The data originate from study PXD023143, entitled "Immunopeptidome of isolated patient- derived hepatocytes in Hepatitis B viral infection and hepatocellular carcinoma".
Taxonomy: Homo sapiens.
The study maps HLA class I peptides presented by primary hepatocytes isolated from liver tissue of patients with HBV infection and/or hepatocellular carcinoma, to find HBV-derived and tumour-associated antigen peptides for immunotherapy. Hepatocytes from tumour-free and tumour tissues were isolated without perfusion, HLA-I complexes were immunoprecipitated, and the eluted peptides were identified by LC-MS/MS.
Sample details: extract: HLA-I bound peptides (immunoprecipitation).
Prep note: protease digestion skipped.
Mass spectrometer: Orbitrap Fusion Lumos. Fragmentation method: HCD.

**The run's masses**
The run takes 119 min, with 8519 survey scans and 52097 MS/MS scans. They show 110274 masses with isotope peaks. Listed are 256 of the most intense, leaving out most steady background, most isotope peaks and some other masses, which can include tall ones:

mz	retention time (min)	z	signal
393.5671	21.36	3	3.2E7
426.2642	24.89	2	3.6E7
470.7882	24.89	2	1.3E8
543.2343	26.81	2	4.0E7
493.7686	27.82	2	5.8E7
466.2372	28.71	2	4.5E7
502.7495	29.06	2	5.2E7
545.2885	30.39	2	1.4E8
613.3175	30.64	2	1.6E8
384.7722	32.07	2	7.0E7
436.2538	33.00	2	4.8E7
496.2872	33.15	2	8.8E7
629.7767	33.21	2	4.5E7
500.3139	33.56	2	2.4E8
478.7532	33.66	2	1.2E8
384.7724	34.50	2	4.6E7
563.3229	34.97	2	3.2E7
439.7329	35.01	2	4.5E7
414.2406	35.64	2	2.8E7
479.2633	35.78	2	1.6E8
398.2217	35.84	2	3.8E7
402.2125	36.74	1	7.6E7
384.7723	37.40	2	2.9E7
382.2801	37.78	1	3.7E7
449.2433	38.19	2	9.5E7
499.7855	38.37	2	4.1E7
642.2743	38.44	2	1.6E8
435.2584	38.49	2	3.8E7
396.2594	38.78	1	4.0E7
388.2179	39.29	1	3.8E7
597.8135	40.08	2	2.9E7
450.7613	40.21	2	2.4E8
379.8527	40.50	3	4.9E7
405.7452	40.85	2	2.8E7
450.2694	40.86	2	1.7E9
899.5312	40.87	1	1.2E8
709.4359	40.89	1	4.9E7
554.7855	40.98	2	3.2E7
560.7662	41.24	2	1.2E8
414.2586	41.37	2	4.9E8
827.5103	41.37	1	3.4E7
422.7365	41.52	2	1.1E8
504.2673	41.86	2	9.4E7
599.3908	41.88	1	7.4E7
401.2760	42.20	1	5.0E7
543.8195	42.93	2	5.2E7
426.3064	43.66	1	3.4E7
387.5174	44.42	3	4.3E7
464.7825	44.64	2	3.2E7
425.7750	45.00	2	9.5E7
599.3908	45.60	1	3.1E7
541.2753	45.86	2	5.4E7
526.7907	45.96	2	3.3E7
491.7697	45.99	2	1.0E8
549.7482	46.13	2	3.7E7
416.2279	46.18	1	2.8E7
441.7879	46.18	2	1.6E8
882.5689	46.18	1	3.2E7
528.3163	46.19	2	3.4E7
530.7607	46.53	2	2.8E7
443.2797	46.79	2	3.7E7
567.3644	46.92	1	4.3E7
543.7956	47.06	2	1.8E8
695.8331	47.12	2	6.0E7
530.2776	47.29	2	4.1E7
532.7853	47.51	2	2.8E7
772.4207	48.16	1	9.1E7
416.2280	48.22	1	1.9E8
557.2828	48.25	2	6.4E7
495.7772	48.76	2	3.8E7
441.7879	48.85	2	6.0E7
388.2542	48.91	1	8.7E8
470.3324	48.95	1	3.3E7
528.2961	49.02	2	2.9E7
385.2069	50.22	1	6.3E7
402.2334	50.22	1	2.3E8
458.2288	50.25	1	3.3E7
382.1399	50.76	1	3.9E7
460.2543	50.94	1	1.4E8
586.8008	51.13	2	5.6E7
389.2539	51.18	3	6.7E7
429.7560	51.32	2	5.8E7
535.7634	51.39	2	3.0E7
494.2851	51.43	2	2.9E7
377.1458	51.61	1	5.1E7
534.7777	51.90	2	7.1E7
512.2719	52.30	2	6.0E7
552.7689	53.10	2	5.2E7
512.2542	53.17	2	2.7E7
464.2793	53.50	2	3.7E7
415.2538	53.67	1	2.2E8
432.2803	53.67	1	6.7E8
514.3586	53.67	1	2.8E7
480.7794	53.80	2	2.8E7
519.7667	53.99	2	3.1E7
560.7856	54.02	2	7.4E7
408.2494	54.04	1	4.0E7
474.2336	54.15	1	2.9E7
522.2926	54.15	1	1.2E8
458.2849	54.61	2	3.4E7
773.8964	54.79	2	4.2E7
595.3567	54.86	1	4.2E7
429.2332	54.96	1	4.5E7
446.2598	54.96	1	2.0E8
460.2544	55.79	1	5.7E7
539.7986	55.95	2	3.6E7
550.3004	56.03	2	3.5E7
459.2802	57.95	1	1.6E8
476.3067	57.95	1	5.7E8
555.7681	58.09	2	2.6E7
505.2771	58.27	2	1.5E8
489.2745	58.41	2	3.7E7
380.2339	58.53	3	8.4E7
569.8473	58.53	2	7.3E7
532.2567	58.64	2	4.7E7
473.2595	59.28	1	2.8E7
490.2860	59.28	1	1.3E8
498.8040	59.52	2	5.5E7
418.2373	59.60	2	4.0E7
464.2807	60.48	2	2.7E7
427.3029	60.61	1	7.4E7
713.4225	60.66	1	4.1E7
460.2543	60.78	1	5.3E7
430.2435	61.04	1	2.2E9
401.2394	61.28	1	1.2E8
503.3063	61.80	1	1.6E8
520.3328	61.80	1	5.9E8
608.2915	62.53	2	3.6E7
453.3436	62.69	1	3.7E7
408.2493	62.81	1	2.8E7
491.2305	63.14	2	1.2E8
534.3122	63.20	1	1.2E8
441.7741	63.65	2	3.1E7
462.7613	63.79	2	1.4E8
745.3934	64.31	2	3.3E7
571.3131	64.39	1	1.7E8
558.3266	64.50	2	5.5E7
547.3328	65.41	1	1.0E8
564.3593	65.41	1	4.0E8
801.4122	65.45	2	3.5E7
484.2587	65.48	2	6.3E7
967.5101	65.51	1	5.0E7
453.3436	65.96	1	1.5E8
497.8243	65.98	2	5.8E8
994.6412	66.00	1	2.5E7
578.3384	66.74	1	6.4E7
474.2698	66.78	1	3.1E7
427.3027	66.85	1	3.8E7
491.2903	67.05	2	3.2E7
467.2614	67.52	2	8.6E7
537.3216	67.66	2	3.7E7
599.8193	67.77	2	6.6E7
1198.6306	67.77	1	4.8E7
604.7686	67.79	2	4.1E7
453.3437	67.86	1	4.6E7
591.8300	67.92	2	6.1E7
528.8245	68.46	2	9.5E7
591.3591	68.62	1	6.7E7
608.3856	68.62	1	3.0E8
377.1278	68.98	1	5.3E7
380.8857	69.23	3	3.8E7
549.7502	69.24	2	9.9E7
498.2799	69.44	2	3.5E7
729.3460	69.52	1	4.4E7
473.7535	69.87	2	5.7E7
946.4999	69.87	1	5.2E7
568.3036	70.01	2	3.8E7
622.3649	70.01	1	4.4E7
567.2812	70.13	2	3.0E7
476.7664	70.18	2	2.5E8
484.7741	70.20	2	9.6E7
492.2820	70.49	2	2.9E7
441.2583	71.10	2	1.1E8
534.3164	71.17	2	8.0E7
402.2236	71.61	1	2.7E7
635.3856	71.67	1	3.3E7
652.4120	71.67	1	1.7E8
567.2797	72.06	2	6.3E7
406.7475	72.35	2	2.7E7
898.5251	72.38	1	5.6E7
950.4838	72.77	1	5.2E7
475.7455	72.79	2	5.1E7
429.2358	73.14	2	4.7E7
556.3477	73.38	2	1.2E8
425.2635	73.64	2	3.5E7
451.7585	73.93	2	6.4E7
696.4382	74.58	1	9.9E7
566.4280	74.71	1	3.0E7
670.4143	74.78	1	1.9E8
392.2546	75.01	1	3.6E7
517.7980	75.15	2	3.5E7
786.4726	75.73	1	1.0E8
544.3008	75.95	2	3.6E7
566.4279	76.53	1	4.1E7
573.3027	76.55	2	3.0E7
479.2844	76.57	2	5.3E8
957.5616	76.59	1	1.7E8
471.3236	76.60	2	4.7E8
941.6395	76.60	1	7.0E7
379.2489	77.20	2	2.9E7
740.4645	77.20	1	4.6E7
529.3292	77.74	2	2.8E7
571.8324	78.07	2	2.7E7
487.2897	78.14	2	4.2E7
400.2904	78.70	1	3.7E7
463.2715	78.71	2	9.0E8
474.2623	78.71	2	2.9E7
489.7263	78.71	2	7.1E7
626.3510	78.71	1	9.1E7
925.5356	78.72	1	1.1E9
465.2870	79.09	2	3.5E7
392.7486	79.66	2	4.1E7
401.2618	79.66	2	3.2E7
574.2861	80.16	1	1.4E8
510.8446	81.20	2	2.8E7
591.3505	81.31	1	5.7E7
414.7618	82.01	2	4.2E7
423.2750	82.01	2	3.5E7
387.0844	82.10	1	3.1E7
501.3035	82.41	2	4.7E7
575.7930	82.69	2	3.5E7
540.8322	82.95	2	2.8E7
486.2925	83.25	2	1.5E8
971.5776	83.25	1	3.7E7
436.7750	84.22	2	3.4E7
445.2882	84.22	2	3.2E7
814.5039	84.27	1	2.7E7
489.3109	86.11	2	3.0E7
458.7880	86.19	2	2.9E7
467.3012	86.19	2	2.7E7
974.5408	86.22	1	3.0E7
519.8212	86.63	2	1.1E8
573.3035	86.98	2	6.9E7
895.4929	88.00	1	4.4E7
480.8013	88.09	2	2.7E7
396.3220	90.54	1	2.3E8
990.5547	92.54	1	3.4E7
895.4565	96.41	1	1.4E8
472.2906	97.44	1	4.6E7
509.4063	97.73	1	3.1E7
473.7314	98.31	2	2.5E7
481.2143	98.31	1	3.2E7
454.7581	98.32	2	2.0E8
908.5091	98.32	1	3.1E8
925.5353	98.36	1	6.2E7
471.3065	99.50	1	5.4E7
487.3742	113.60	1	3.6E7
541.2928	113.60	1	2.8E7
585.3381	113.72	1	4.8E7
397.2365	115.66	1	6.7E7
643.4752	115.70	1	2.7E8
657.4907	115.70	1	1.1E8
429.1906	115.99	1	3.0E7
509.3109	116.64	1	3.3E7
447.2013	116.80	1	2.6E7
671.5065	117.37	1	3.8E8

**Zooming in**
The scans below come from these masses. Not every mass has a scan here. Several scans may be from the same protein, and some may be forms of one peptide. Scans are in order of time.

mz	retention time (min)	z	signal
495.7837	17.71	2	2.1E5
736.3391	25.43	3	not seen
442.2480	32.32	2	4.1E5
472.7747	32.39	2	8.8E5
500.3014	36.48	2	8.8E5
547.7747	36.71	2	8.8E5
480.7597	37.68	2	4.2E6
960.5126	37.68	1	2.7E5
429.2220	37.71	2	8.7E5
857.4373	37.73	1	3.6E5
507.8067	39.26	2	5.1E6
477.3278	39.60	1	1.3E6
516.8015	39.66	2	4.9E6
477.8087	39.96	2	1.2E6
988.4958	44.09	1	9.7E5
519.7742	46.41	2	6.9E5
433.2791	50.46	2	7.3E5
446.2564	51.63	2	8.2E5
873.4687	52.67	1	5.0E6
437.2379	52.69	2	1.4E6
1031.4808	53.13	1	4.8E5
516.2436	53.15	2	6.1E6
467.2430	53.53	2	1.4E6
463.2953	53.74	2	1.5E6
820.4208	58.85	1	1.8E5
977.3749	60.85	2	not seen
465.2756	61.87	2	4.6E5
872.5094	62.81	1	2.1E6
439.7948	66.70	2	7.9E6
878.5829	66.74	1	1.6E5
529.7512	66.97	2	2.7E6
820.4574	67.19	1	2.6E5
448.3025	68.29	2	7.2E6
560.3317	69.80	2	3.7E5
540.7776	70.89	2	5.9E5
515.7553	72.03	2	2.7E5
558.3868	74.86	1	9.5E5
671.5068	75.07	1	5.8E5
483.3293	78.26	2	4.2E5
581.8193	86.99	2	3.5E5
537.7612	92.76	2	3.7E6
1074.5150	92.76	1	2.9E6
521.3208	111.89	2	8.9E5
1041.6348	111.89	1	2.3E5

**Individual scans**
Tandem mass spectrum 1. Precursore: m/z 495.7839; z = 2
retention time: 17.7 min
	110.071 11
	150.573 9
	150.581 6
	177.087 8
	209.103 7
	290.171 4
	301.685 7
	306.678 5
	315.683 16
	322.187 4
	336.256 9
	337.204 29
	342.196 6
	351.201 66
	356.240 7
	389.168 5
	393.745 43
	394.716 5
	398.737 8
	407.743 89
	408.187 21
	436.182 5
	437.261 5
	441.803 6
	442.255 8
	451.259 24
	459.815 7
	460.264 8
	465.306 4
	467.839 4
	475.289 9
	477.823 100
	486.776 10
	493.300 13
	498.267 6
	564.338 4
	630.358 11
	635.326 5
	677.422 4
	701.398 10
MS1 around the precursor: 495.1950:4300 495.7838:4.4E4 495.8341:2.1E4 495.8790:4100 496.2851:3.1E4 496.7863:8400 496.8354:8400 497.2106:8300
Peak annotations: imm. H = 110.07 | y(2) = 177.09 | internal-HA = 209.10 | y(3) = 290.17 | b(5)-H2O 2+ = 306.68 | b(5) 2+ = 315.68 | internal-HAI = 322.19 | b(6)-H2O 2+ = 342.20 | b(6) 2+ = 351.20 | b(3) = 356.24 | b(7)-H2O 2+ = 398.74 | b(7) 2+ = 407.74 | b(8)-H2O 2+ = 442.26 | b(8) 2+ = 451.26 | a(4) = 465.31 | b(4)-H2O = 475.29 | prec-H2O 2+ = 486.78 | b(4) = 493.30 | y(5) = 498.27 | b(5) = 630.36 | y(6) = 635.33 | b(6) = 701.40
Call: RAKHHAISA [firm, 99%]

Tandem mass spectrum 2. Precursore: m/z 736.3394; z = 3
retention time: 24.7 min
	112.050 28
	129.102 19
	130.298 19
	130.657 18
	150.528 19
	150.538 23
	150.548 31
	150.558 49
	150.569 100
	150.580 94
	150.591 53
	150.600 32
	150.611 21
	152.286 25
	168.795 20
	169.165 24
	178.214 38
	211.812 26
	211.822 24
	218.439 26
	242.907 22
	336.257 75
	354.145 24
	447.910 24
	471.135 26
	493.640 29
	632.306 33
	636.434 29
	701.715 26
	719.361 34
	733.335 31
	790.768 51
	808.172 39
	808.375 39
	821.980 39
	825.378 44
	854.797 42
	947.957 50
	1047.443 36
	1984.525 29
Peak annotations: none
Call: none found

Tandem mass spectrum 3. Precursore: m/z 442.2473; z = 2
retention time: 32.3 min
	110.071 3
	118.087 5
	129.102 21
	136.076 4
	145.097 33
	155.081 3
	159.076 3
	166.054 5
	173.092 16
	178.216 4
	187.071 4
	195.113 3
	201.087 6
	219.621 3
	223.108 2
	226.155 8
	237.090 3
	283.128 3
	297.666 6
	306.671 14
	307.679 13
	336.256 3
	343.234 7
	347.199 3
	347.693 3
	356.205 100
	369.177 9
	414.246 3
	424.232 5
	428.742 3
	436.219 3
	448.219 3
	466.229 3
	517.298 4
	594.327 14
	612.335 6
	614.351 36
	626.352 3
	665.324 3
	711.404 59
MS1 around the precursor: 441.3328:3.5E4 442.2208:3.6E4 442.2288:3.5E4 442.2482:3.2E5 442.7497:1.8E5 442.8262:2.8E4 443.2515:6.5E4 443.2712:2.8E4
Peak annotations: y(1) = 118.09 | a(2) = 145.10 | b(2)-H2O = 155.08 | b(2) = 173.09 | internal-PP = 195.11 | internal-PK = 226.16 | y(6) 2+ = 307.68 | y(3) = 343.23 | y(7)-H2O 2+ = 347.20 | y(7)-NH3 2+ = 347.69 | y(7) 2+ = 356.21 | internal-PPSS = 369.18 | b(5)-H2O = 436.22 | internal-PPSSP = 466.23 | y(5) = 517.30 | internal-PPSSPK = 594.33 | y(6) = 614.35 | y(7) = 711.40
Call: TAPPSSPKV [firm, 98%]

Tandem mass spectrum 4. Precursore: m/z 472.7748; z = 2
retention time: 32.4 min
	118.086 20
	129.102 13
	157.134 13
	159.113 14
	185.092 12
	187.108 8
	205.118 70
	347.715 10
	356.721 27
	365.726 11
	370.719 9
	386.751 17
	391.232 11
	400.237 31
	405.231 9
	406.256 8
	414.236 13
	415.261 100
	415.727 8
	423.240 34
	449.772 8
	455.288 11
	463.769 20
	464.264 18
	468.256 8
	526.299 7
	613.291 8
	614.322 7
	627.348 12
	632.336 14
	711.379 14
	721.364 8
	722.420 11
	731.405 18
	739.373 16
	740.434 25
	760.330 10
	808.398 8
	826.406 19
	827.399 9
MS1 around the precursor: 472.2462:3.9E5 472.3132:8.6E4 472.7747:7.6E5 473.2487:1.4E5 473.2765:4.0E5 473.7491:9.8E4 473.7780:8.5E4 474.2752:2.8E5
Peak annotations: y(1) = 118.09 | y(2)-H2O = 187.11 | y(2) = 205.12 | b(7) 2+ = 370.72 | y(7) 2+ = 386.75 | b(8)-H2O 2+ = 405.23 | y(8)-H2O 2+ = 406.26 | b(8) 2+ = 414.24 | y(8) 2+ = 415.26 | prec-H2O 2+ = 463.77 | prec-NH3 2+ = 464.26 | b(5) = 526.30 | b(6) = 627.35 | b(7)-H2O = 722.42 | b(7) = 740.43
Call: DGPKKTISV [firm, 99%]

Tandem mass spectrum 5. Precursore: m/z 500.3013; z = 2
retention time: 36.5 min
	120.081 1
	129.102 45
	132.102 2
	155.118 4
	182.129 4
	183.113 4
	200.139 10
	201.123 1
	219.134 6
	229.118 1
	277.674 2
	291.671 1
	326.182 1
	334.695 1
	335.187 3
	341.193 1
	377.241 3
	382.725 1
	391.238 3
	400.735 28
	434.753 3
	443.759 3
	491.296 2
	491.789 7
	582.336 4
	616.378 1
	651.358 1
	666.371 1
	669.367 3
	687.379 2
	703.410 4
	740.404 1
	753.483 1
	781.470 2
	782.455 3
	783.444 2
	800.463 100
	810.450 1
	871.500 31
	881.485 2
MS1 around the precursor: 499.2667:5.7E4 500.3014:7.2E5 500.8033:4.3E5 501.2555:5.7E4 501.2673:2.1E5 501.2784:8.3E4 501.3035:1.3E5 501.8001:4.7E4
Peak annotations: y(1) = 132.10 | b(2)-H2O = 182.13 | b(2)-NH3 = 183.11 | b(2) = 200.14 | y(2)-H2O = 201.12 | y(2) = 219.13 | b(6)-NH3 2+ = 326.18 | b(6) 2+ = 334.70 | internal-PSR = 341.19 | b(7)-NH3 2+ = 382.73 | b(7) 2+ = 391.24 | y(7) 2+ = 400.74 | b(8) 2+ = 434.75 | prec-H2O 2+ = 491.30 | prec-NH3 2+ = 491.79 | internal-PSRQI = 582.34 | y(5) = 616.38 | b(6)-NH3 = 651.36 | internal-PSRQIS = 669.37 | y(6) = 703.41 | b(7) = 781.47 | y(7)-H2O = 782.46 | y(7)-NH3 = 783.44 | y(7) = 800.46 | y(8) = 871.50
Call: KAPSRQISL [firm, 99%]

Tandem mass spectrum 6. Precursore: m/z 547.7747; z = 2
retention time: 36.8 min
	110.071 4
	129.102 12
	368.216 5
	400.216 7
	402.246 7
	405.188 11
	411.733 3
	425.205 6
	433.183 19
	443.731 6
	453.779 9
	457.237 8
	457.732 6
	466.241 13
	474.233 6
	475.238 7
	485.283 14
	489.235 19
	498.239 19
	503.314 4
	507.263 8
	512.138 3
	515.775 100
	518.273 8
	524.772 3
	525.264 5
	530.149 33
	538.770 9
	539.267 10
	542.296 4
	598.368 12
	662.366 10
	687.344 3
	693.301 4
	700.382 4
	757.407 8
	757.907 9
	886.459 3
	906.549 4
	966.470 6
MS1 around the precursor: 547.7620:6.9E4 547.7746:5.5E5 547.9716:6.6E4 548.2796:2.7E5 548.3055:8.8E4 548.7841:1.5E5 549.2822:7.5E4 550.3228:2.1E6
Peak annotations: imm. H = 110.07 | y(6)-CH4SO 2+ = 368.22 | y(6) 2+ = 400.22 | y(3) = 402.25 | a(4) = 405.19 | y(7)-CH4SO 2+ = 411.73 | b(7) 2+ = 425.21 | b(4) = 433.18 | y(7) 2+ = 443.73 | y(4)-CH4SO = 485.28 | b(8) 2+ = 489.24 | prec-CH4SO 2+ = 515.78 | prec-H2O 2+ = 538.77 | prec-H2O 2+ M+1 = 539.27 | y(5)-CH4SO = 598.37 | y(5) = 662.37 | b(6) = 693.30 | y(7) = 886.46
Call: (pyro)-QPSHLM(ox)RQV [firm, 99%]

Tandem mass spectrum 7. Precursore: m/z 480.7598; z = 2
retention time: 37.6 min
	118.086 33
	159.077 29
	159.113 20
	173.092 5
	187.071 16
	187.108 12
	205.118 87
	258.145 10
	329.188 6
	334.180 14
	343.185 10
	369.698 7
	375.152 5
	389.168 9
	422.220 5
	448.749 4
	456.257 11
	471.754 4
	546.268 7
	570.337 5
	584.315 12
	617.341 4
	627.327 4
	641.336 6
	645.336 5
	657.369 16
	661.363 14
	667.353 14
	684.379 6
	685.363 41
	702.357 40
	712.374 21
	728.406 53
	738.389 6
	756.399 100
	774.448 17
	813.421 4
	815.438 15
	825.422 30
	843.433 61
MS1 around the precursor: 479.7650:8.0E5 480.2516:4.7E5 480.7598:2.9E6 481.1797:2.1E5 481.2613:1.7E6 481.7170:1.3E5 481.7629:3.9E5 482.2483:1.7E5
Peak annotations: y(1) = 118.09 | a(2) = 159.08 | internal-TA = 173.09 | b(2) = 187.07 | y(2)-H2O = 187.11 | y(2) = 205.12 | y(3)-H2O = 258.15 | b(6)-H2O 2+ = 334.18 | b(6) 2+ = 343.19 | b(7)-H2O 2+ = 369.70 | b(8) 2+ = 422.22 | b(4) = 456.26 | prec-H2O 2+ = 471.75 | b(5) = 584.32 | a(6) = 657.37 | y(6) = 661.36 | b(6)-H2O = 667.35 | b(6) = 685.36 | a(7) = 728.41 | b(7)-H2O = 738.39 | b(7) = 756.40 | y(7) = 774.45 | a(8) = 815.44 | b(8)-H2O = 825.42 | b(8) = 843.43
Call: DALRQTASV [firm, 99%]

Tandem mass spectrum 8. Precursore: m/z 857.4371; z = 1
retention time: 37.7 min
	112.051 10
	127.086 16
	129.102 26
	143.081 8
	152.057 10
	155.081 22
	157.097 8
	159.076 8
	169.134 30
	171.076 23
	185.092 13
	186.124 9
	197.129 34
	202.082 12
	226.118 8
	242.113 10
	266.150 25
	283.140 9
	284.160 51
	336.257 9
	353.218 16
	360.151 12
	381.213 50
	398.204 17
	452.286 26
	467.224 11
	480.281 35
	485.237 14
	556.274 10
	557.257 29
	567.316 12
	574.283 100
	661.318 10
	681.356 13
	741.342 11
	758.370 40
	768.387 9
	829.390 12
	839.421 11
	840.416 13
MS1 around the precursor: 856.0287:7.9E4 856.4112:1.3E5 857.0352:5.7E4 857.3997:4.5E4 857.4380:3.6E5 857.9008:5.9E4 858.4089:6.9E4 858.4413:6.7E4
Peak annotations: internal-PS-CO = 157.10 | y(2)-H2O = 159.08 | a(2) = 169.13 | internal-PS = 185.09 | b(2) = 197.13 | internal-SN = 202.08 | b(3) = 284.16 | a(4) = 353.22 | y(4)-H2O = 360.15 | b(4) = 381.21 | internal-PVSN = 398.20 | a(5) = 452.29 | b(5) = 480.28 | internal-PVSNS = 485.24 | y(6)-H2O = 556.27 | y(6)-NH3 = 557.26 | b(6) = 567.32 | y(6) = 574.28 | y(7) = 661.32 | b(7) = 681.36 | y(8)-NH3 = 741.34 | y(8) = 758.37 | b(8) = 768.39 | prec-H2O = 839.42 | prec-NH3 = 840.42
Call: VPSPVSNSA [firm, 99%]

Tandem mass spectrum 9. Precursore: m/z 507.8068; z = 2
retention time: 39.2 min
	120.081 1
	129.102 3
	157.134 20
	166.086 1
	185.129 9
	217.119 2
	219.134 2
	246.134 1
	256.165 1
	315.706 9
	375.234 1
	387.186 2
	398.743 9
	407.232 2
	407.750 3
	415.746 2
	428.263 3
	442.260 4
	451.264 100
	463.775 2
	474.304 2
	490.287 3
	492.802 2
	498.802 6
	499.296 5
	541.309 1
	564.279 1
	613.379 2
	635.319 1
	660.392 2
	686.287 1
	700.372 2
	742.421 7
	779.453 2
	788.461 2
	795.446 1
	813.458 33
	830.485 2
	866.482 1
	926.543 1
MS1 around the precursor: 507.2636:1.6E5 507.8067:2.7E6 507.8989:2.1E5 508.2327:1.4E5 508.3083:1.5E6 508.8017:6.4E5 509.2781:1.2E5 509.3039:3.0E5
Peak annotations: a(2) = 157.13 | b(2) = 185.13 | y(2) = 219.13 | b(3) = 256.17 | y(5) 2+ = 315.71 | y(3) = 375.23 | b(7) 2+ = 398.74 | y(7)-NH3 2+ = 407.23 | y(7) 2+ = 415.75 | b(8) 2+ = 442.26 | y(8)-NH3 2+ = 463.78 | y(4) = 474.30 | prec-H2O 2+ = 498.80 | prec-NH3 2+ = 499.30 | b(5) = 541.31 | y(5)-NH3 = 613.38 | y(6)-NH3 = 742.42 | b(7)-NH3 = 779.45 | y(7)-NH3 = 813.46 | y(7) = 830.49 | b(8)-NH3 = 866.48 | y(8)-NH3 = 926.54
Call: AIAERVRSL [firm, 99%]

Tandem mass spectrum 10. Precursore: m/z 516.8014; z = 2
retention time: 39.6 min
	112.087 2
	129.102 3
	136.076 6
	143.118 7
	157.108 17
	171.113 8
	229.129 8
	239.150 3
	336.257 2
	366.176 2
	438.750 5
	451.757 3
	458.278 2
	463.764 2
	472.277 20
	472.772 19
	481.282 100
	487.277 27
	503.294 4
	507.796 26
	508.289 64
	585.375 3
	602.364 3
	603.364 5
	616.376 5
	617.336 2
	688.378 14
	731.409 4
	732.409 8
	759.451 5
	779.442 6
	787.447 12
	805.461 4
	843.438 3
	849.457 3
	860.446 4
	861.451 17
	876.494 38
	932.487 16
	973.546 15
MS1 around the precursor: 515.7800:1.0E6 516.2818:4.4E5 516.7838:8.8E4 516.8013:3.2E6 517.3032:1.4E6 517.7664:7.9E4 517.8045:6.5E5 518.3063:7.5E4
Peak annotations: imm. R-NH3 = 112.09 | imm. Y = 136.08 | internal-AV-CO = 143.12 | internal-AV = 171.11 | y(2)-NH3 = 229.13 | y(8) 2+ = 438.75 | b(8)-NH3 2+ = 463.76 | b(8) 2+ = 472.28 | y(5) = 503.29 | prec-H2O 2+ = 507.80 | prec-NH3 2+ = 508.29 | y(6) = 616.38 | b(5) = 617.34 | b(6) = 688.38 | a(7) = 759.45 | y(7) = 779.44 | b(7) = 787.45 | y(8) = 876.49
Call: RPYLSAVRA [firm, 99%]

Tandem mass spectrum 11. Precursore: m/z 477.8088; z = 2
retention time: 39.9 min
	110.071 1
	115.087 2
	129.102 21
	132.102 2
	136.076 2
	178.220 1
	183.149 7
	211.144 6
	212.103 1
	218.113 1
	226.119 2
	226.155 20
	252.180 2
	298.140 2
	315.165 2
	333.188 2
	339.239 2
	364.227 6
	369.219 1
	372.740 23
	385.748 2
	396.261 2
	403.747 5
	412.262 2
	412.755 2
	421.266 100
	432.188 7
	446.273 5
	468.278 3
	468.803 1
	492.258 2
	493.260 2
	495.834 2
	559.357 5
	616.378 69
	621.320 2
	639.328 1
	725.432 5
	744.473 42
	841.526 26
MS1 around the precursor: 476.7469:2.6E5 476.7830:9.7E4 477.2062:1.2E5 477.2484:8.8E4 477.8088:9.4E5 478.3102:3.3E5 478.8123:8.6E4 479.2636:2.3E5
Peak annotations: a(2) = 183.15 | b(2) = 211.14 | internal-PK = 226.16 | y(3) = 333.19 | b(3) = 339.24 | y(7)-NH3 2+ = 364.23 | y(7) 2+ = 372.74 | b(4) = 396.26 | y(8)-H2O 2+ = 412.26 | y(8)-NH3 2+ = 412.76 | y(8) 2+ = 421.27 | y(4) = 446.27 | prec-H2O 2+ = 468.80 | y(5) = 559.36 | y(6) = 616.38 | y(7) = 744.47 | y(8) = 841.53
Call: IPKGLIRSA [firm, 99%]

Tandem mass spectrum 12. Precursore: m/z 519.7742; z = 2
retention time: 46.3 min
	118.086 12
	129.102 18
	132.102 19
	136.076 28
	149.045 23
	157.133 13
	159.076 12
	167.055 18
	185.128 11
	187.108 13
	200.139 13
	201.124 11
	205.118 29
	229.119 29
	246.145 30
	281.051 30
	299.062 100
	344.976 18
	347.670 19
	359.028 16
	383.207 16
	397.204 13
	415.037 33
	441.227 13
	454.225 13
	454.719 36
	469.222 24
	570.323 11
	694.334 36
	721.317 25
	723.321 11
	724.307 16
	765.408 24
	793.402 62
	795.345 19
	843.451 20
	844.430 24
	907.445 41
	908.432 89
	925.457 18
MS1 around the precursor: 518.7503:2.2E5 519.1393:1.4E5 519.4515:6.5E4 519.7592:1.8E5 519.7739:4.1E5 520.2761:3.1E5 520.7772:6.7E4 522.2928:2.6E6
Peak annotations: y(1) = 132.10 | a(2) = 157.13 | b(2) = 185.13 | y(2)-NH3 = 229.12 | y(2) = 246.15 | b(6) 2+ = 347.67 | b(7) 2+ = 397.20 | a(4) = 441.23 | b(8) 2+ = 454.23 | y(8)-NH3 2+ = 454.72 | b(4) = 469.22 | y(5) = 570.32 | b(6) = 694.33 | a(7) = 765.41 | b(7) = 793.40 | b(8)-CH4SO = 843.45 | b(8) = 907.45 | y(8)-NH3 = 908.43 | y(8) = 925.46
Call: IAM(ox)HPQVNI [firm, 99%]

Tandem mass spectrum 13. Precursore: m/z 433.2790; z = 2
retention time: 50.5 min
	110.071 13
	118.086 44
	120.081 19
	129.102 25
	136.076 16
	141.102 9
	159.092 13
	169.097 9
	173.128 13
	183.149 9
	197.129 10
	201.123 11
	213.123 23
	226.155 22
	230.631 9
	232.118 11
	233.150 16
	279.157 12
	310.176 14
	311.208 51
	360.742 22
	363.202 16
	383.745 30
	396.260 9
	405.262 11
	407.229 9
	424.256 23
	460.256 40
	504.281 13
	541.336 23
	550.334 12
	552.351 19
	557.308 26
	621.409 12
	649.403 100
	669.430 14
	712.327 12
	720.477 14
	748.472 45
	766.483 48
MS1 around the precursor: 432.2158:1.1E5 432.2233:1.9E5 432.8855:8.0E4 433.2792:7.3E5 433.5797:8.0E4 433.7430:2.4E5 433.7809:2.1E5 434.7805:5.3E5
Peak annotations: y(1) = 118.09 | b(2) = 197.13 | y(8) 2+ = 383.75 | internal-KPIG = 396.26 | internal-PIGGV = 424.26 | y(6) = 541.34 | internal-PKPIGG = 550.33 | a(7) = 621.41 | b(7) = 649.40 | y(7) = 669.43 | a(8) = 720.48 | b(8) = 748.47 | y(8) = 766.48
Call: VPKPIGGVV [good, 90%]

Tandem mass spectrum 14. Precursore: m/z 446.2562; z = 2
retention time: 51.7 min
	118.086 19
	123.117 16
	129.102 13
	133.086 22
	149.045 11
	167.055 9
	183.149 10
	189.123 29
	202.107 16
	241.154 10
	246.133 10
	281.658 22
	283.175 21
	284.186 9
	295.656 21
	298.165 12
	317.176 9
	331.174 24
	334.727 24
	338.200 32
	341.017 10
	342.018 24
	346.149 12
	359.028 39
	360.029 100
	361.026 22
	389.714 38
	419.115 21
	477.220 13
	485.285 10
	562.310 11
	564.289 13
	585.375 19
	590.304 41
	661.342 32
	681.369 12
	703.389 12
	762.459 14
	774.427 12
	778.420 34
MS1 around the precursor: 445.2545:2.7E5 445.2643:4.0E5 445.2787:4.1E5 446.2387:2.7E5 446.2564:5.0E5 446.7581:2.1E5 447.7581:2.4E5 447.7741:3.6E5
Peak annotations: y(1) = 118.09 | a(2) = 183.15 | y(2) = 189.12 | b(6) 2+ = 295.66 | y(8) 2+ = 389.71 | internal-PNAHG = 477.22 | a(6) = 562.31 | b(6) = 590.30 | y(7) = 681.37 | b(7) = 703.39 | b(8) = 774.43 | y(8) = 778.42
Call: LPNAHGLAV [firm, 99%]

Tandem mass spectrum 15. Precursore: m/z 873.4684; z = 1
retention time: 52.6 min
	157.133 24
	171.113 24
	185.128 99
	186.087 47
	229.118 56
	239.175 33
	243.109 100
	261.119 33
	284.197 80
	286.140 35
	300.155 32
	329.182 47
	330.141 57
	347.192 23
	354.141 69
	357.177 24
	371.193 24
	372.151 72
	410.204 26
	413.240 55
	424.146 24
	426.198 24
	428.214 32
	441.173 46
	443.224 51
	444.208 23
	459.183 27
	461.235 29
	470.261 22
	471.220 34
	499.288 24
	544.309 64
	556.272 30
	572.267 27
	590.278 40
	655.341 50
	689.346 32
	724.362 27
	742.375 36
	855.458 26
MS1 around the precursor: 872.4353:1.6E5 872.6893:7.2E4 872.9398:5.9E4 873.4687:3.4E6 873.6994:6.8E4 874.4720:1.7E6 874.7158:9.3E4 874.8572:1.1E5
Peak annotations: a(2) = 157.13 | b(2) = 185.13 | internal-GGQ = 243.11 | b(3) = 284.20 | internal-VEG = 286.14 | internal-AVE = 300.16 | y(3)-H2O = 329.18 | internal-GGQS = 330.14 | y(3) = 347.19 | internal-AVEG = 357.18 | internal-EGGQ = 372.15 | b(4) = 413.24 | y(5)-H2O = 443.22 | y(5)-NH3 = 444.21 | y(5) = 461.24 | b(5) = 470.26 | y(6)-H2O = 572.27 | y(6) = 590.28 | b(7) = 655.34 | y(7) = 689.35 | b(8)-H2O = 724.36 | b(8) = 742.38 | prec-H2O = 855.46
Call: LAVEGGQSL [good, 95%]

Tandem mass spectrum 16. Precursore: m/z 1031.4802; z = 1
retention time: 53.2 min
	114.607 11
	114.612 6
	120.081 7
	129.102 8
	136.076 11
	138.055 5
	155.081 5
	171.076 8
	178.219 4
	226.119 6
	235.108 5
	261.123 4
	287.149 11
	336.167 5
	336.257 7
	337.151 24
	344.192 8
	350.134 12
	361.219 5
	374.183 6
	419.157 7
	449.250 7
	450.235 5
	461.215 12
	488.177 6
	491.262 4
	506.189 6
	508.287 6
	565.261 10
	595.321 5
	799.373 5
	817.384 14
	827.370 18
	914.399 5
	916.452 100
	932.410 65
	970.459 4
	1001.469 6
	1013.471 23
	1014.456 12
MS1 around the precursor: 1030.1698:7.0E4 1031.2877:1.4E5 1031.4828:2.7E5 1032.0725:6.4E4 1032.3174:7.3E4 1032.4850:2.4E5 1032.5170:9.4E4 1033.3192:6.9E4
Peak annotations: imm. F = 120.08 | imm. Y = 136.08 | internal-AY = 235.11 | b(3) = 350.13 | y(3) = 361.22 | b(4)-H2O = 419.16 | y(4)-NH3 = 491.26 | b(5)-H2O = 506.19 | y(4) = 508.29 | y(5) = 595.32 | a(7) = 799.37 | b(7) = 827.37 | b(8) = 914.40 | y(8) = 916.45 | prec-H2O = 1013.47 | prec-NH3 = 1014.46
Call: DAYSSFRSV [firm, 99%]

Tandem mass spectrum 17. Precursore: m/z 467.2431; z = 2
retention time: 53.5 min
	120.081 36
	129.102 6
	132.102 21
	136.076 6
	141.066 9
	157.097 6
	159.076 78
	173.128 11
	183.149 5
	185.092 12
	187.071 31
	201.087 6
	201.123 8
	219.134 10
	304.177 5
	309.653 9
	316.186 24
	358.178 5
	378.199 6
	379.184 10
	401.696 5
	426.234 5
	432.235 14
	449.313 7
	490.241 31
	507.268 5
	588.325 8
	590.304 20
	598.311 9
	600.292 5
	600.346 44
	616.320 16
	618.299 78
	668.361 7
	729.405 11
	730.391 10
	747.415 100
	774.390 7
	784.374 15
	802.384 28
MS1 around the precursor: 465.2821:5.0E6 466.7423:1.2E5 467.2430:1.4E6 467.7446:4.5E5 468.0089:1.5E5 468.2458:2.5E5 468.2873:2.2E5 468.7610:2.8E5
Peak annotations: imm. F = 120.08 | y(1) = 132.10 | internal-PS-CO = 157.10 | a(2) = 159.08 | internal-PS = 185.09 | b(2) = 187.07 | y(2)-H2O = 201.12 | y(2) = 219.13 | internal-FR = 304.18 | b(5) 2+ = 309.65 | y(3) = 316.19 | b(6) 2+ = 358.18 | b(7) 2+ = 401.70 | y(4)-H2O = 426.23 | internal-FRQ = 432.24 | b(4) = 490.24 | a(5) = 590.30 | b(5)-H2O = 600.29 | y(5) = 600.35 | b(5) = 618.30 | y(6)-H2O = 729.41 | y(6)-NH3 = 730.39 | y(6) = 747.42 | a(7) = 774.39 | b(7)-H2O = 784.37 | b(7) = 802.38
Call: DAFRQPSL [firm, 99%]

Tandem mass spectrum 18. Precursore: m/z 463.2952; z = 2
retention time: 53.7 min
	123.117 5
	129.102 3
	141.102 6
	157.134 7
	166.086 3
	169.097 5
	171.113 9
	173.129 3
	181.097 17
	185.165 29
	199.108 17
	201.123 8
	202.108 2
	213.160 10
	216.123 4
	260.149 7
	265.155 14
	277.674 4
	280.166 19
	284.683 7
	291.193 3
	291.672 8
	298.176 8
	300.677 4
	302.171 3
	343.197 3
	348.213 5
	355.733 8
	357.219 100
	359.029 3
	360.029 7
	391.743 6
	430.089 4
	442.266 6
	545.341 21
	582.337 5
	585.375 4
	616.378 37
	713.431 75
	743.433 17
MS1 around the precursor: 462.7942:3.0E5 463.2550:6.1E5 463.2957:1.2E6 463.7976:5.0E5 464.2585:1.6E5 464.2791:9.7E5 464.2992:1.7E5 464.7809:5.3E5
Peak annotations: internal-PA-CO = 141.10 | internal-PA = 169.10 | internal-VA = 171.11 | a(2) = 185.17 | b(2) = 213.16 | y(7)-H2O 2+ = 348.21 | y(7) 2+ = 357.22 | y(5) = 545.34 | internal-PASRVA = 582.34 | y(6) = 616.38 | y(7) = 713.43
Call: LVPASRVAL [tentative, 55%]; else IVPLQRSL [speculative, 35%]

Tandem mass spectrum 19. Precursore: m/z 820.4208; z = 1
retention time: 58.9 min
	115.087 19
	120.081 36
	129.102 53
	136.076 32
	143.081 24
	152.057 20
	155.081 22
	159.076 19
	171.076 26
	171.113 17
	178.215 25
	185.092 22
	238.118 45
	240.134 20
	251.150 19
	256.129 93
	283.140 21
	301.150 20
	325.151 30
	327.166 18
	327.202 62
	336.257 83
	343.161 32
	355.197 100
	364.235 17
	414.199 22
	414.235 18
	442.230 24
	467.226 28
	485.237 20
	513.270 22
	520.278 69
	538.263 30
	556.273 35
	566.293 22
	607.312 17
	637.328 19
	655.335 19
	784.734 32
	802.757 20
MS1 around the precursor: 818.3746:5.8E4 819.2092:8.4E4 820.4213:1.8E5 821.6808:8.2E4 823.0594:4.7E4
Peak annotations: a(2) = 115.09 | imm. F = 120.08 | b(2) = 143.08 | internal-ASP-H2O = 238.12 | internal-ASP = 256.13 | b(4)-H2O = 283.14 | b(4) = 301.15 | internal-AASP = 327.17 | internal-ASPS = 343.16 | internal-PSAV = 355.20 | b(6)-H2O = 467.23 | b(6) = 485.24 | y(5) = 520.28 | b(7)-H2O = 538.26 | b(7) = 556.27 | y(6) = 607.31 | b(8)-H2O = 637.33 | b(8) = 655.34
Call: AAASPSAVF [firm, 99%]

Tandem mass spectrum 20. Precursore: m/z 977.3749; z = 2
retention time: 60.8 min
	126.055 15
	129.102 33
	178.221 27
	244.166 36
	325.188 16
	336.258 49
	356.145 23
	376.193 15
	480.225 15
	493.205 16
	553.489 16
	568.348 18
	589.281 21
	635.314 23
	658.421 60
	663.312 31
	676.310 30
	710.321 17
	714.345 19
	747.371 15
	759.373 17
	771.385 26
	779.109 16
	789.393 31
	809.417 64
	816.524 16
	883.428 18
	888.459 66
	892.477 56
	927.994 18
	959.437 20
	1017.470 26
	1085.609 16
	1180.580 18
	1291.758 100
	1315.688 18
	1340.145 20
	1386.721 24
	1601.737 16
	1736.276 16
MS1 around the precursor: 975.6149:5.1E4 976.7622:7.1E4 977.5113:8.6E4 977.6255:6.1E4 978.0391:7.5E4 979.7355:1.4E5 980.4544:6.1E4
Peak annotations: none
Call: none found

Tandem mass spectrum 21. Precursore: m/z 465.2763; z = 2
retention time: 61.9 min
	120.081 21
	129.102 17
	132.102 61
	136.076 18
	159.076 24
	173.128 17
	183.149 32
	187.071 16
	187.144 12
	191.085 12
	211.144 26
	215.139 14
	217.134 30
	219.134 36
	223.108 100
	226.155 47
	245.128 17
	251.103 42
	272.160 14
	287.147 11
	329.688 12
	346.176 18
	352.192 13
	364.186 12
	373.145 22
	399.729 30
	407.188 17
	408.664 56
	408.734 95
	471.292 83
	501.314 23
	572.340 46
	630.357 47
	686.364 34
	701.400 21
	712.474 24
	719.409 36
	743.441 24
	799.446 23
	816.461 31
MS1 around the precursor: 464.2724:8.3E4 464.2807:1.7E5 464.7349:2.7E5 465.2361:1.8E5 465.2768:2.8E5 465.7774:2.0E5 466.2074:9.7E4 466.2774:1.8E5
Peak annotations: imm. F = 120.08 | y(1) = 132.10 | a(2) = 183.15 | b(2) = 211.14 | internal-PF-CO = 217.13 | internal-PK = 226.16 | internal-PF = 245.13 | internal-PFT = 346.18 | b(7) 2+ = 399.73 | y(7) 2+ = 408.73 | y(4) = 471.29 | y(5) = 572.34 | y(6)-H2O = 701.40 | y(6) = 719.41 | y(7) = 816.46
Call: LPFTPKNI [firm, 99%]

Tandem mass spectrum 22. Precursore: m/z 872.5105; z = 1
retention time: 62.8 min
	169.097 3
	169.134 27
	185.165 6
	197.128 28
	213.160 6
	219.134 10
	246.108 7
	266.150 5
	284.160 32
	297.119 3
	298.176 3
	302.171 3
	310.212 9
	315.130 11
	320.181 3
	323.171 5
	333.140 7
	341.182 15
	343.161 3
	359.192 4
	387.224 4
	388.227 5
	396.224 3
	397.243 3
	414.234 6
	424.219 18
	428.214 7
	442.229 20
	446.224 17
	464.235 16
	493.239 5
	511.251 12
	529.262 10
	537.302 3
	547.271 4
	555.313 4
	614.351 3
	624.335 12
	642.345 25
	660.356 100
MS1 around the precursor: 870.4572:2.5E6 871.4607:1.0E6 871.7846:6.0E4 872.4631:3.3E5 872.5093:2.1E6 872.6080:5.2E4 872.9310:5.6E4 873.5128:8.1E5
Peak annotations: internal-VP-CO = 169.13 | a(2) = 185.17 | internal-VP = 197.13 | b(2) = 213.16 | y(2) = 219.13 | internal-SGT = 246.11 | internal-PVS-H2O = 266.15 | internal-PVS = 284.16 | y(3)-H2O = 302.17 | b(3) = 310.21 | y(3) = 320.18 | internal-SGTS = 333.14 | internal-PVSG = 341.18 | y(4)-H2O = 359.19 | internal-PVSGT = 442.23 | y(5)-H2O = 446.22 | y(5) = 464.24 | internal-PVSGTS = 529.26 | y(7)-H2O = 642.35 | y(7) = 660.36
Call: LVPVSGTSL [firm, 99%]

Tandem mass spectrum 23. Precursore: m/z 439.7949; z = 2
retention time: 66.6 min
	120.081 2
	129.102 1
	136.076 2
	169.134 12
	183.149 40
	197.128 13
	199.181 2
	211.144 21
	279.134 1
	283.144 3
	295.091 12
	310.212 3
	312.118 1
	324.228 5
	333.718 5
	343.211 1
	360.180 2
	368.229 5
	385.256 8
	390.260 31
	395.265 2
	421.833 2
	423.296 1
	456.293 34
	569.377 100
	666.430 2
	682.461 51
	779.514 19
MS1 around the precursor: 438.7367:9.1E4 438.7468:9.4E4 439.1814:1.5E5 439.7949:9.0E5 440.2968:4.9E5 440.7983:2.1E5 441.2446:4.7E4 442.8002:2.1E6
Peak annotations: a(2) = 169.13 | internal-PI-CO = 183.15 | b(2) = 197.13 | internal-PI = 211.14 | b(3) = 310.21 | internal-PIL = 324.23 | y(3)-NH3 = 368.23 | y(3) = 385.26 | y(7) 2+ = 390.26 | internal-PILA = 395.27 | b(4) = 423.30 | y(4) = 456.29 | y(5) = 569.38 | y(6) = 682.46 | y(7) = 779.51
Call: VPILAPRI [firm, 99%]

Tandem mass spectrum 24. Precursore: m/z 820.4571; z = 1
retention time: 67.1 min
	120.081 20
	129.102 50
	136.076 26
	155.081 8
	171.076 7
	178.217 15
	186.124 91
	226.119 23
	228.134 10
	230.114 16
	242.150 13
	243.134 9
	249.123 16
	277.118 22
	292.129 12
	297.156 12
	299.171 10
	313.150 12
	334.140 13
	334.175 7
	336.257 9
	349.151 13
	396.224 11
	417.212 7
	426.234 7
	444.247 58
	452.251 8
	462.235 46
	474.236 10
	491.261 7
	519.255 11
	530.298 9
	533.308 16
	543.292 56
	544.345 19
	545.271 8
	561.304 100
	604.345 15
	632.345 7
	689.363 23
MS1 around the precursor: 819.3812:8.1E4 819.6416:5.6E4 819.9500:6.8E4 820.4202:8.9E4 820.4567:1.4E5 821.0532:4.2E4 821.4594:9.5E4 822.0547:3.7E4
Peak annotations: imm. F = 120.08 | y(2)-H2O = 242.15 | a(2) = 249.12 | b(2) = 277.12 | b(3) = 334.14 | b(4) = 462.24 | a(5) = 533.31 | b(5)-H2O = 543.29 | y(5) = 544.35 | b(5) = 561.30 | b(6) = 689.36
Call: FEGKVQL [good, 90%]

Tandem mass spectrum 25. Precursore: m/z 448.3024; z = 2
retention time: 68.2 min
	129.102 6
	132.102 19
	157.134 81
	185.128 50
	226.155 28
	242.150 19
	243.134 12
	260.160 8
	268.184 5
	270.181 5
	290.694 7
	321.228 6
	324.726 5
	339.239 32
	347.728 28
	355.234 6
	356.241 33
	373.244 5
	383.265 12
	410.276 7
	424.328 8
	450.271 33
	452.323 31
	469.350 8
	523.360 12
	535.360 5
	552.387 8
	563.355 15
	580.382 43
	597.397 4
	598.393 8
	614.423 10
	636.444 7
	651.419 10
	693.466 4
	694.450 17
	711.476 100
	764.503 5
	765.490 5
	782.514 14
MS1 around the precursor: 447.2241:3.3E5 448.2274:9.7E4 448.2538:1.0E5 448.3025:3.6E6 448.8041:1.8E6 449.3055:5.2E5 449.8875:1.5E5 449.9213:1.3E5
Peak annotations: y(1) = 132.10 | a(2) = 157.13 | b(2) = 185.13 | internal-PK = 226.16 | y(2)-H2O = 242.15 | y(2)-NH3 = 243.13 | y(2) = 260.16 | internal-PKI = 339.24 | y(6)-NH3 2+ = 347.73 | y(3)-H2O = 355.23 | y(6) 2+ = 356.24 | y(3) = 373.24 | b(4) = 410.28 | internal-PKIL = 452.32 | b(5) = 523.36 | internal-PKILQ = 580.38 | y(5)-NH3 = 597.40 | y(5) = 614.42 | b(6) = 636.44 | y(6)-NH3 = 694.45 | y(6) = 711.48 | b(7) = 764.50 | y(7)-NH3 = 765.49 | y(7) = 782.51
Call: IAPKILQL [fair, 75%]; else IAPKLLQI [speculative, 25%]

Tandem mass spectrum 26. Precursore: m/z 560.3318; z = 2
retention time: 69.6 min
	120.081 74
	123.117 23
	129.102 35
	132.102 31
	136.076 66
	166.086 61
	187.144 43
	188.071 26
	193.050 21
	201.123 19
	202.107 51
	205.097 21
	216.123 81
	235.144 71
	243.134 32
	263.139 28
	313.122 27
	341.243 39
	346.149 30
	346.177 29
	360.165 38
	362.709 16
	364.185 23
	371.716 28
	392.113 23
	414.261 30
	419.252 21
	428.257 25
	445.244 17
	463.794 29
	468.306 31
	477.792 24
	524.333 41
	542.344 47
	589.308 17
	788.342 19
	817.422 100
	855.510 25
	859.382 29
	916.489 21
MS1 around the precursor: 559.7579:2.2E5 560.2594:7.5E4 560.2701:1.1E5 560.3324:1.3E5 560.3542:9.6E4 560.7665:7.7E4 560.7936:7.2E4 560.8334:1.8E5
Peak annotations: imm. F = 120.08 | imm. Y = 136.08 | y(1) = 166.09 | b(6)-H2O 2+ = 362.71 | b(6) 2+ = 371.72 | b(7)-H2O 2+ = 419.25 | b(7) 2+ = 428.26 | b(8) 2+ = 477.79 | b(7) = 855.51
Call: KYLLHSLVF [fair, 65%]

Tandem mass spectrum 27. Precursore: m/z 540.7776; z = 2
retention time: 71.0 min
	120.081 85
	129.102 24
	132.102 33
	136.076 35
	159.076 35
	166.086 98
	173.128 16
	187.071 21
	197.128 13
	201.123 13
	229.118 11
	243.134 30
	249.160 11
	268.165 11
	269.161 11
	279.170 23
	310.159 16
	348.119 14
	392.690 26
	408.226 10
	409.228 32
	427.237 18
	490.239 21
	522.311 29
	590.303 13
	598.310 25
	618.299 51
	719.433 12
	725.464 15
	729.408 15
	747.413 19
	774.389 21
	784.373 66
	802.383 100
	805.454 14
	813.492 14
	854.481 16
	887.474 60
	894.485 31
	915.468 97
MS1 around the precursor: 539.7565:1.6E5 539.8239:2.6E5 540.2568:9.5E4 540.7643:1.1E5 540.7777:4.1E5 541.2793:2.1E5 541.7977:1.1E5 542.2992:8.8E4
Against scan 17, the neutral mass is about 147.07 Da heavier. Shared peaks include scan 17's b(2), b(4), b(5) and b(7). Moved by the same mass: that scan's y(1) to 279.17 (y(2) here), y(5) to 747.41 (y(6) here), y(6) to 894.49 (y(7) here).
Peak annotations: imm. F = 120.08 | a(2) = 159.08 | y(1) = 166.09 | internal-SL-CO = 173.13 | b(2) = 187.07 | internal-SL = 201.12 | y(2) = 279.17 | b(7)-H2O 2+ = 392.69 | b(4) = 490.24 | a(5) = 590.30 | b(5) = 618.30 | y(6)-H2O = 729.41 | y(6) = 747.41 | a(7) = 774.39 | b(7)-H2O = 784.37 | b(7) = 802.38 | a(8) = 887.47 | y(7) = 894.49 | b(8) = 915.47
Call: DAFRQPSLF [firm, 99%]

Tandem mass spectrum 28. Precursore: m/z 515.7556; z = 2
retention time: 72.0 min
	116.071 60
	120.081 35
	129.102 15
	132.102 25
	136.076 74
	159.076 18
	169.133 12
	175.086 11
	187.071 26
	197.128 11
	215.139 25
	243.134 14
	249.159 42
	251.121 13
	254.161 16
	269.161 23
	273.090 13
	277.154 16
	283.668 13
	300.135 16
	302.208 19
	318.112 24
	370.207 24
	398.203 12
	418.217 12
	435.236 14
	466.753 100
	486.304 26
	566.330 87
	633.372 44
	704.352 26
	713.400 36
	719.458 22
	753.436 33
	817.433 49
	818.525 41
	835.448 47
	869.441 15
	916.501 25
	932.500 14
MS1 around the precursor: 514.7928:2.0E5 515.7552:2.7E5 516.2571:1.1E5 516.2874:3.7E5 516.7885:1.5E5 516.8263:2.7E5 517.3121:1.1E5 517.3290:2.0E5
Peak annotations: imm. F = 120.08 | y(1) = 132.10 | a(2) = 159.08 | b(2) = 187.07 | y(2) = 269.16 | y(5) 2+ = 283.67 | b(3) = 318.11 | y(3) = 370.21 | internal-PVTH = 435.24 | y(5) = 566.33 | y(6) = 713.40
Call: DAMFPVTHI [firm, 99%]

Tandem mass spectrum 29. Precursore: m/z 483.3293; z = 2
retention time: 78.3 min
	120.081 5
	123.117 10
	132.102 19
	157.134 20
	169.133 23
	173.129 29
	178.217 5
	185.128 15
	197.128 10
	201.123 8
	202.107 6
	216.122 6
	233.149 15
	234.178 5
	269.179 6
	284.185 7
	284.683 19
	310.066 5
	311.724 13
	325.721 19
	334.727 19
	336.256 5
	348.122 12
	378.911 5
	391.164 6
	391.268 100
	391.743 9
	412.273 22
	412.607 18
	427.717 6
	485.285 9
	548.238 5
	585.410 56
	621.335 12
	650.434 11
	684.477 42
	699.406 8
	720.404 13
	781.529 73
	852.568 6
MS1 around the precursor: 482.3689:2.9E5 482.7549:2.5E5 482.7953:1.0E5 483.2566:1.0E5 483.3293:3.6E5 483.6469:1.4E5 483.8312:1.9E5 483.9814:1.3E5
Peak annotations: y(1) = 132.10 | a(2) = 157.13 | internal-PV-CO = 169.13 | b(2) = 185.13 | internal-PV = 197.13 | y(7) 2+ = 391.27 | y(5) = 585.41 | internal-PVARLL = 650.43 | y(6) = 684.48 | y(7) = 781.53 | y(8) = 852.57
Call: IAPVARLLI [good, 95%]

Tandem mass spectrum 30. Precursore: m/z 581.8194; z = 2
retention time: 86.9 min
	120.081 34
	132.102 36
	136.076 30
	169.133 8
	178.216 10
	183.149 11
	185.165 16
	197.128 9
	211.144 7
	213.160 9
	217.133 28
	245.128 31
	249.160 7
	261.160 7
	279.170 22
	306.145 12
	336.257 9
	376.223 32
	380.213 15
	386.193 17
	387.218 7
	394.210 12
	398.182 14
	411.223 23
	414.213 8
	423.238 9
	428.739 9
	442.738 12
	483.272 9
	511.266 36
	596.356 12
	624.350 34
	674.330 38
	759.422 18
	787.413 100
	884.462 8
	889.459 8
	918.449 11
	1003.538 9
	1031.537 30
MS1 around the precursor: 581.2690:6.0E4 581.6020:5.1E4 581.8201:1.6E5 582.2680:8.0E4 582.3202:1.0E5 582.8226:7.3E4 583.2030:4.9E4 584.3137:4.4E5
Peak annotations: imm. F = 120.08 | y(1) = 132.10 | imm. Y = 136.08 | a(2) = 183.15 | b(2) = 211.14 | internal-PF-CO = 217.13 | internal-PF = 245.13 | y(2)-H2O = 261.16 | y(2) = 279.17 | y(3) = 376.22 | b(6) 2+ = 394.21 | internal-PYH = 398.18 | internal-YHI = 414.21 | b(7) 2+ = 442.74 | a(4) = 483.27 | b(4) = 511.27 | a(5) = 596.36 | b(5) = 624.35 | internal-PYHIY = 674.33 | a(6) = 759.42 | b(6) = 787.41 | b(7) = 884.46 | a(8) = 1003.54 | b(8) = 1031.54
Call: LPYHIYPFI [firm, 99%]

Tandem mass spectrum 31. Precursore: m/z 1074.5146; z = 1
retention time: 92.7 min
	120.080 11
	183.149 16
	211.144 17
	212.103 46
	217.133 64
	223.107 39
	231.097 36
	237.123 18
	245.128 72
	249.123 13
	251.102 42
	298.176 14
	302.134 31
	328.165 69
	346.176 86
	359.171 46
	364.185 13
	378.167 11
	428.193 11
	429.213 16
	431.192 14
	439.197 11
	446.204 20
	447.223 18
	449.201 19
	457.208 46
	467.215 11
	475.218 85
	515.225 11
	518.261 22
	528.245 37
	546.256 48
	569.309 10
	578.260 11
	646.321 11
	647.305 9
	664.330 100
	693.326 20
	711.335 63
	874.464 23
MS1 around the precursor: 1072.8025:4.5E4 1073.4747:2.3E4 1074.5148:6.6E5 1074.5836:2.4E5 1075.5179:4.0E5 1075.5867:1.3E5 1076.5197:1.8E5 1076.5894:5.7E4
Peak annotations: imm. F = 120.08 | a(2) = 223.11 | y(2) = 237.12 | b(2) = 251.10 | b(3) = 364.19 | y(4)-H2O = 449.20 | y(4) = 467.22 | y(6)-H2O = 693.33 | y(6) = 711.34
Call: SYLPFTEAF [firm, 98%]

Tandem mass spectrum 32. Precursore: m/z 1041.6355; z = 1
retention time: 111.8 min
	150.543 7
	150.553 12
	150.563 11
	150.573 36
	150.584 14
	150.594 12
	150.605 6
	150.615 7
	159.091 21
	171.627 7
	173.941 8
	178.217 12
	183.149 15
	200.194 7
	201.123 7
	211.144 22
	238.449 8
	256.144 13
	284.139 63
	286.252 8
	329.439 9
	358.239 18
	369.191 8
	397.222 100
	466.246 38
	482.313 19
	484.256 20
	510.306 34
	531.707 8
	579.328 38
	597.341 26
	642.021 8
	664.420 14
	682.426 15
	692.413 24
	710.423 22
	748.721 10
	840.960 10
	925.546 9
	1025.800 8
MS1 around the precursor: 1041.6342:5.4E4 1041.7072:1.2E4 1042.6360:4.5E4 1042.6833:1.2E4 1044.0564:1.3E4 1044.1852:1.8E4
Peak annotations: imm. W = 159.09 | a(2) = 183.15 | y(2)-H2O = 201.12 | b(2) = 211.14 | internal-PW-CO = 256.14 | internal-PW = 284.14 | b(3) = 397.22 | a(4) = 482.31 | internal-PWIS = 484.26 | b(4) = 510.31 | b(5)-H2O = 579.33 | b(5) = 597.34 | a(6) = 682.43 | b(6)-H2O = 692.41 | b(6) = 710.42
Call: LPWISILTV [firm, 99%]

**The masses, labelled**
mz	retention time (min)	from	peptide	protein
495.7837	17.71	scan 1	RAKHHAISA	CANX (or a close relative)
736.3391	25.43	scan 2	unknown	-
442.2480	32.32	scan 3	TAPPSSPKV	CANX
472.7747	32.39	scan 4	DGPKKTISV	LRP1
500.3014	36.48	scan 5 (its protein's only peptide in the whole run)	KAPSRQISL	MTFR1 (rests on one peptide)
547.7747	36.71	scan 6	(pyro)-QPSHLM(ox)RQV	MYBBP1A
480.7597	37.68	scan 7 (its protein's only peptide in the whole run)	DALRQTASV	IMMT (rests on one peptide)
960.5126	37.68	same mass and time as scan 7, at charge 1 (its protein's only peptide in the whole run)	DALRQTASV	IMMT (rests on one peptide)
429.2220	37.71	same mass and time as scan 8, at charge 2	VPSPVSNSA	LAMB2
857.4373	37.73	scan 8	VPSPVSNSA	LAMB2
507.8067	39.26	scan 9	AIAERVRSL	LAMB2
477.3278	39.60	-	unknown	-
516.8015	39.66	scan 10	RPYLSAVRA	ARPC4
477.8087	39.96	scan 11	IPKGLIRSA	IFI16
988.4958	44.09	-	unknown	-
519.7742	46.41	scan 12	IAM(ox)HPQVNI	FSCN1
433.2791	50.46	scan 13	VPKPIGGVV	CPSF1
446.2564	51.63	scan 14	LPNAHGLAV	LRP1
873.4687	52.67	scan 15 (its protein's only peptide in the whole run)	LAVEGGQSL	UBXN8 (rests on one peptide)
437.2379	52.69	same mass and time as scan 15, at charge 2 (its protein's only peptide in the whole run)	LAVEGGQSL	UBXN8 (rests on one peptide)
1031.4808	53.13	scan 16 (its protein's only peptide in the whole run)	DAYSSFRSV	TOR1AIP1 (rests on one peptide)
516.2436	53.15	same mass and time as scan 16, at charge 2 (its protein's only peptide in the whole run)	DAYSSFRSV	TOR1AIP1 (rests on one peptide)
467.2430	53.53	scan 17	DAFRQPSL	MAP3K5
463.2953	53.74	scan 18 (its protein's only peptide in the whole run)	LVPASRVAL (uncertain)	PINK1, if the peptide is right (rests on one peptide)
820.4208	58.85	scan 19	AAASPSAVF	SELENON
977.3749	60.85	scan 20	unknown	-
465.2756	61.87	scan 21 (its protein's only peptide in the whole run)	LPFTPKNI	SIPA1L3 (rests on one peptide)
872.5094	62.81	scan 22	LVPVSGTSL	LRP1
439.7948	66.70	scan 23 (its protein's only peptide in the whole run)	VPILAPRI	ARL6IP1 (rests on one peptide)
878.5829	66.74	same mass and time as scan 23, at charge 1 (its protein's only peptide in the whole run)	VPILAPRI	ARL6IP1 (rests on one peptide)
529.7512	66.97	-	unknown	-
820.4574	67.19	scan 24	FEGKVQL	-
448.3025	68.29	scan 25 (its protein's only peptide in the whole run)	IAPKILQL (I or L uncertain)	RASGEF1B (or a close relative) (rests on one peptide)
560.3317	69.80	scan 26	KYLLHSLVF (uncertain)	ACOX3, if the peptide is right
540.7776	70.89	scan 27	DAFRQPSLF	MAP3K5
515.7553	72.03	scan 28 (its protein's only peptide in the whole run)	DAMFPVTHI	PRKAR1B (rests on one peptide)
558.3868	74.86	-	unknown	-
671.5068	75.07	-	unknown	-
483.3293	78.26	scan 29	IAPVARLLI	A2M
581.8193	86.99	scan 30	LPYHIYPFI	SC5D
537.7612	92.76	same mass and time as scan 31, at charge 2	SYLPFTEAF	SELENON
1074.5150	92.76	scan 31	SYLPFTEAF	SELENON
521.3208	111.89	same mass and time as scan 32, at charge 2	LPWISILTV	SC5D
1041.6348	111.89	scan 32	LPWISILTV	SC5D

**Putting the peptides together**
- Scans 1 and 3: 2 peptides of Calnexin (CANX, P27824). These scans cover residues 50-58 and 125-133 of its 592 residues. 1 of the peptides could also come from a close relative.
- Scans 4, 14 and 22: 3 peptides of Prolow-density lipoprotein receptor-related protein 1 (LRP1, Q07954). These scans cover residues 621-629, 1657-1665 and 1915-1923 of its 4544 residues.
- Scans 8 and 9: 2 peptides of Laminin subunit beta-2 (LAMB2, P55268). These scans cover residues 1354-1362 and 1558-1566 of its 1798 residues.
- Scans 17 and 27: 2 peptides of Mitogen-activated protein kinase kinase kinase 5 (MAP3K5, Q99683). These scans cover residues 158-166 of its 1374 residues.
- Scans 19 and 31: 2 peptides of Selenoprotein N (SELENON, Q9NZV5). These scans cover residues 193-201 and 429-437 of its 590 residues.
- Scans 30 and 32: 2 peptides of Lathosterol oxidase (SC5D, O75845). These scans cover residues 84-92 and 178-186 of its 299 residues.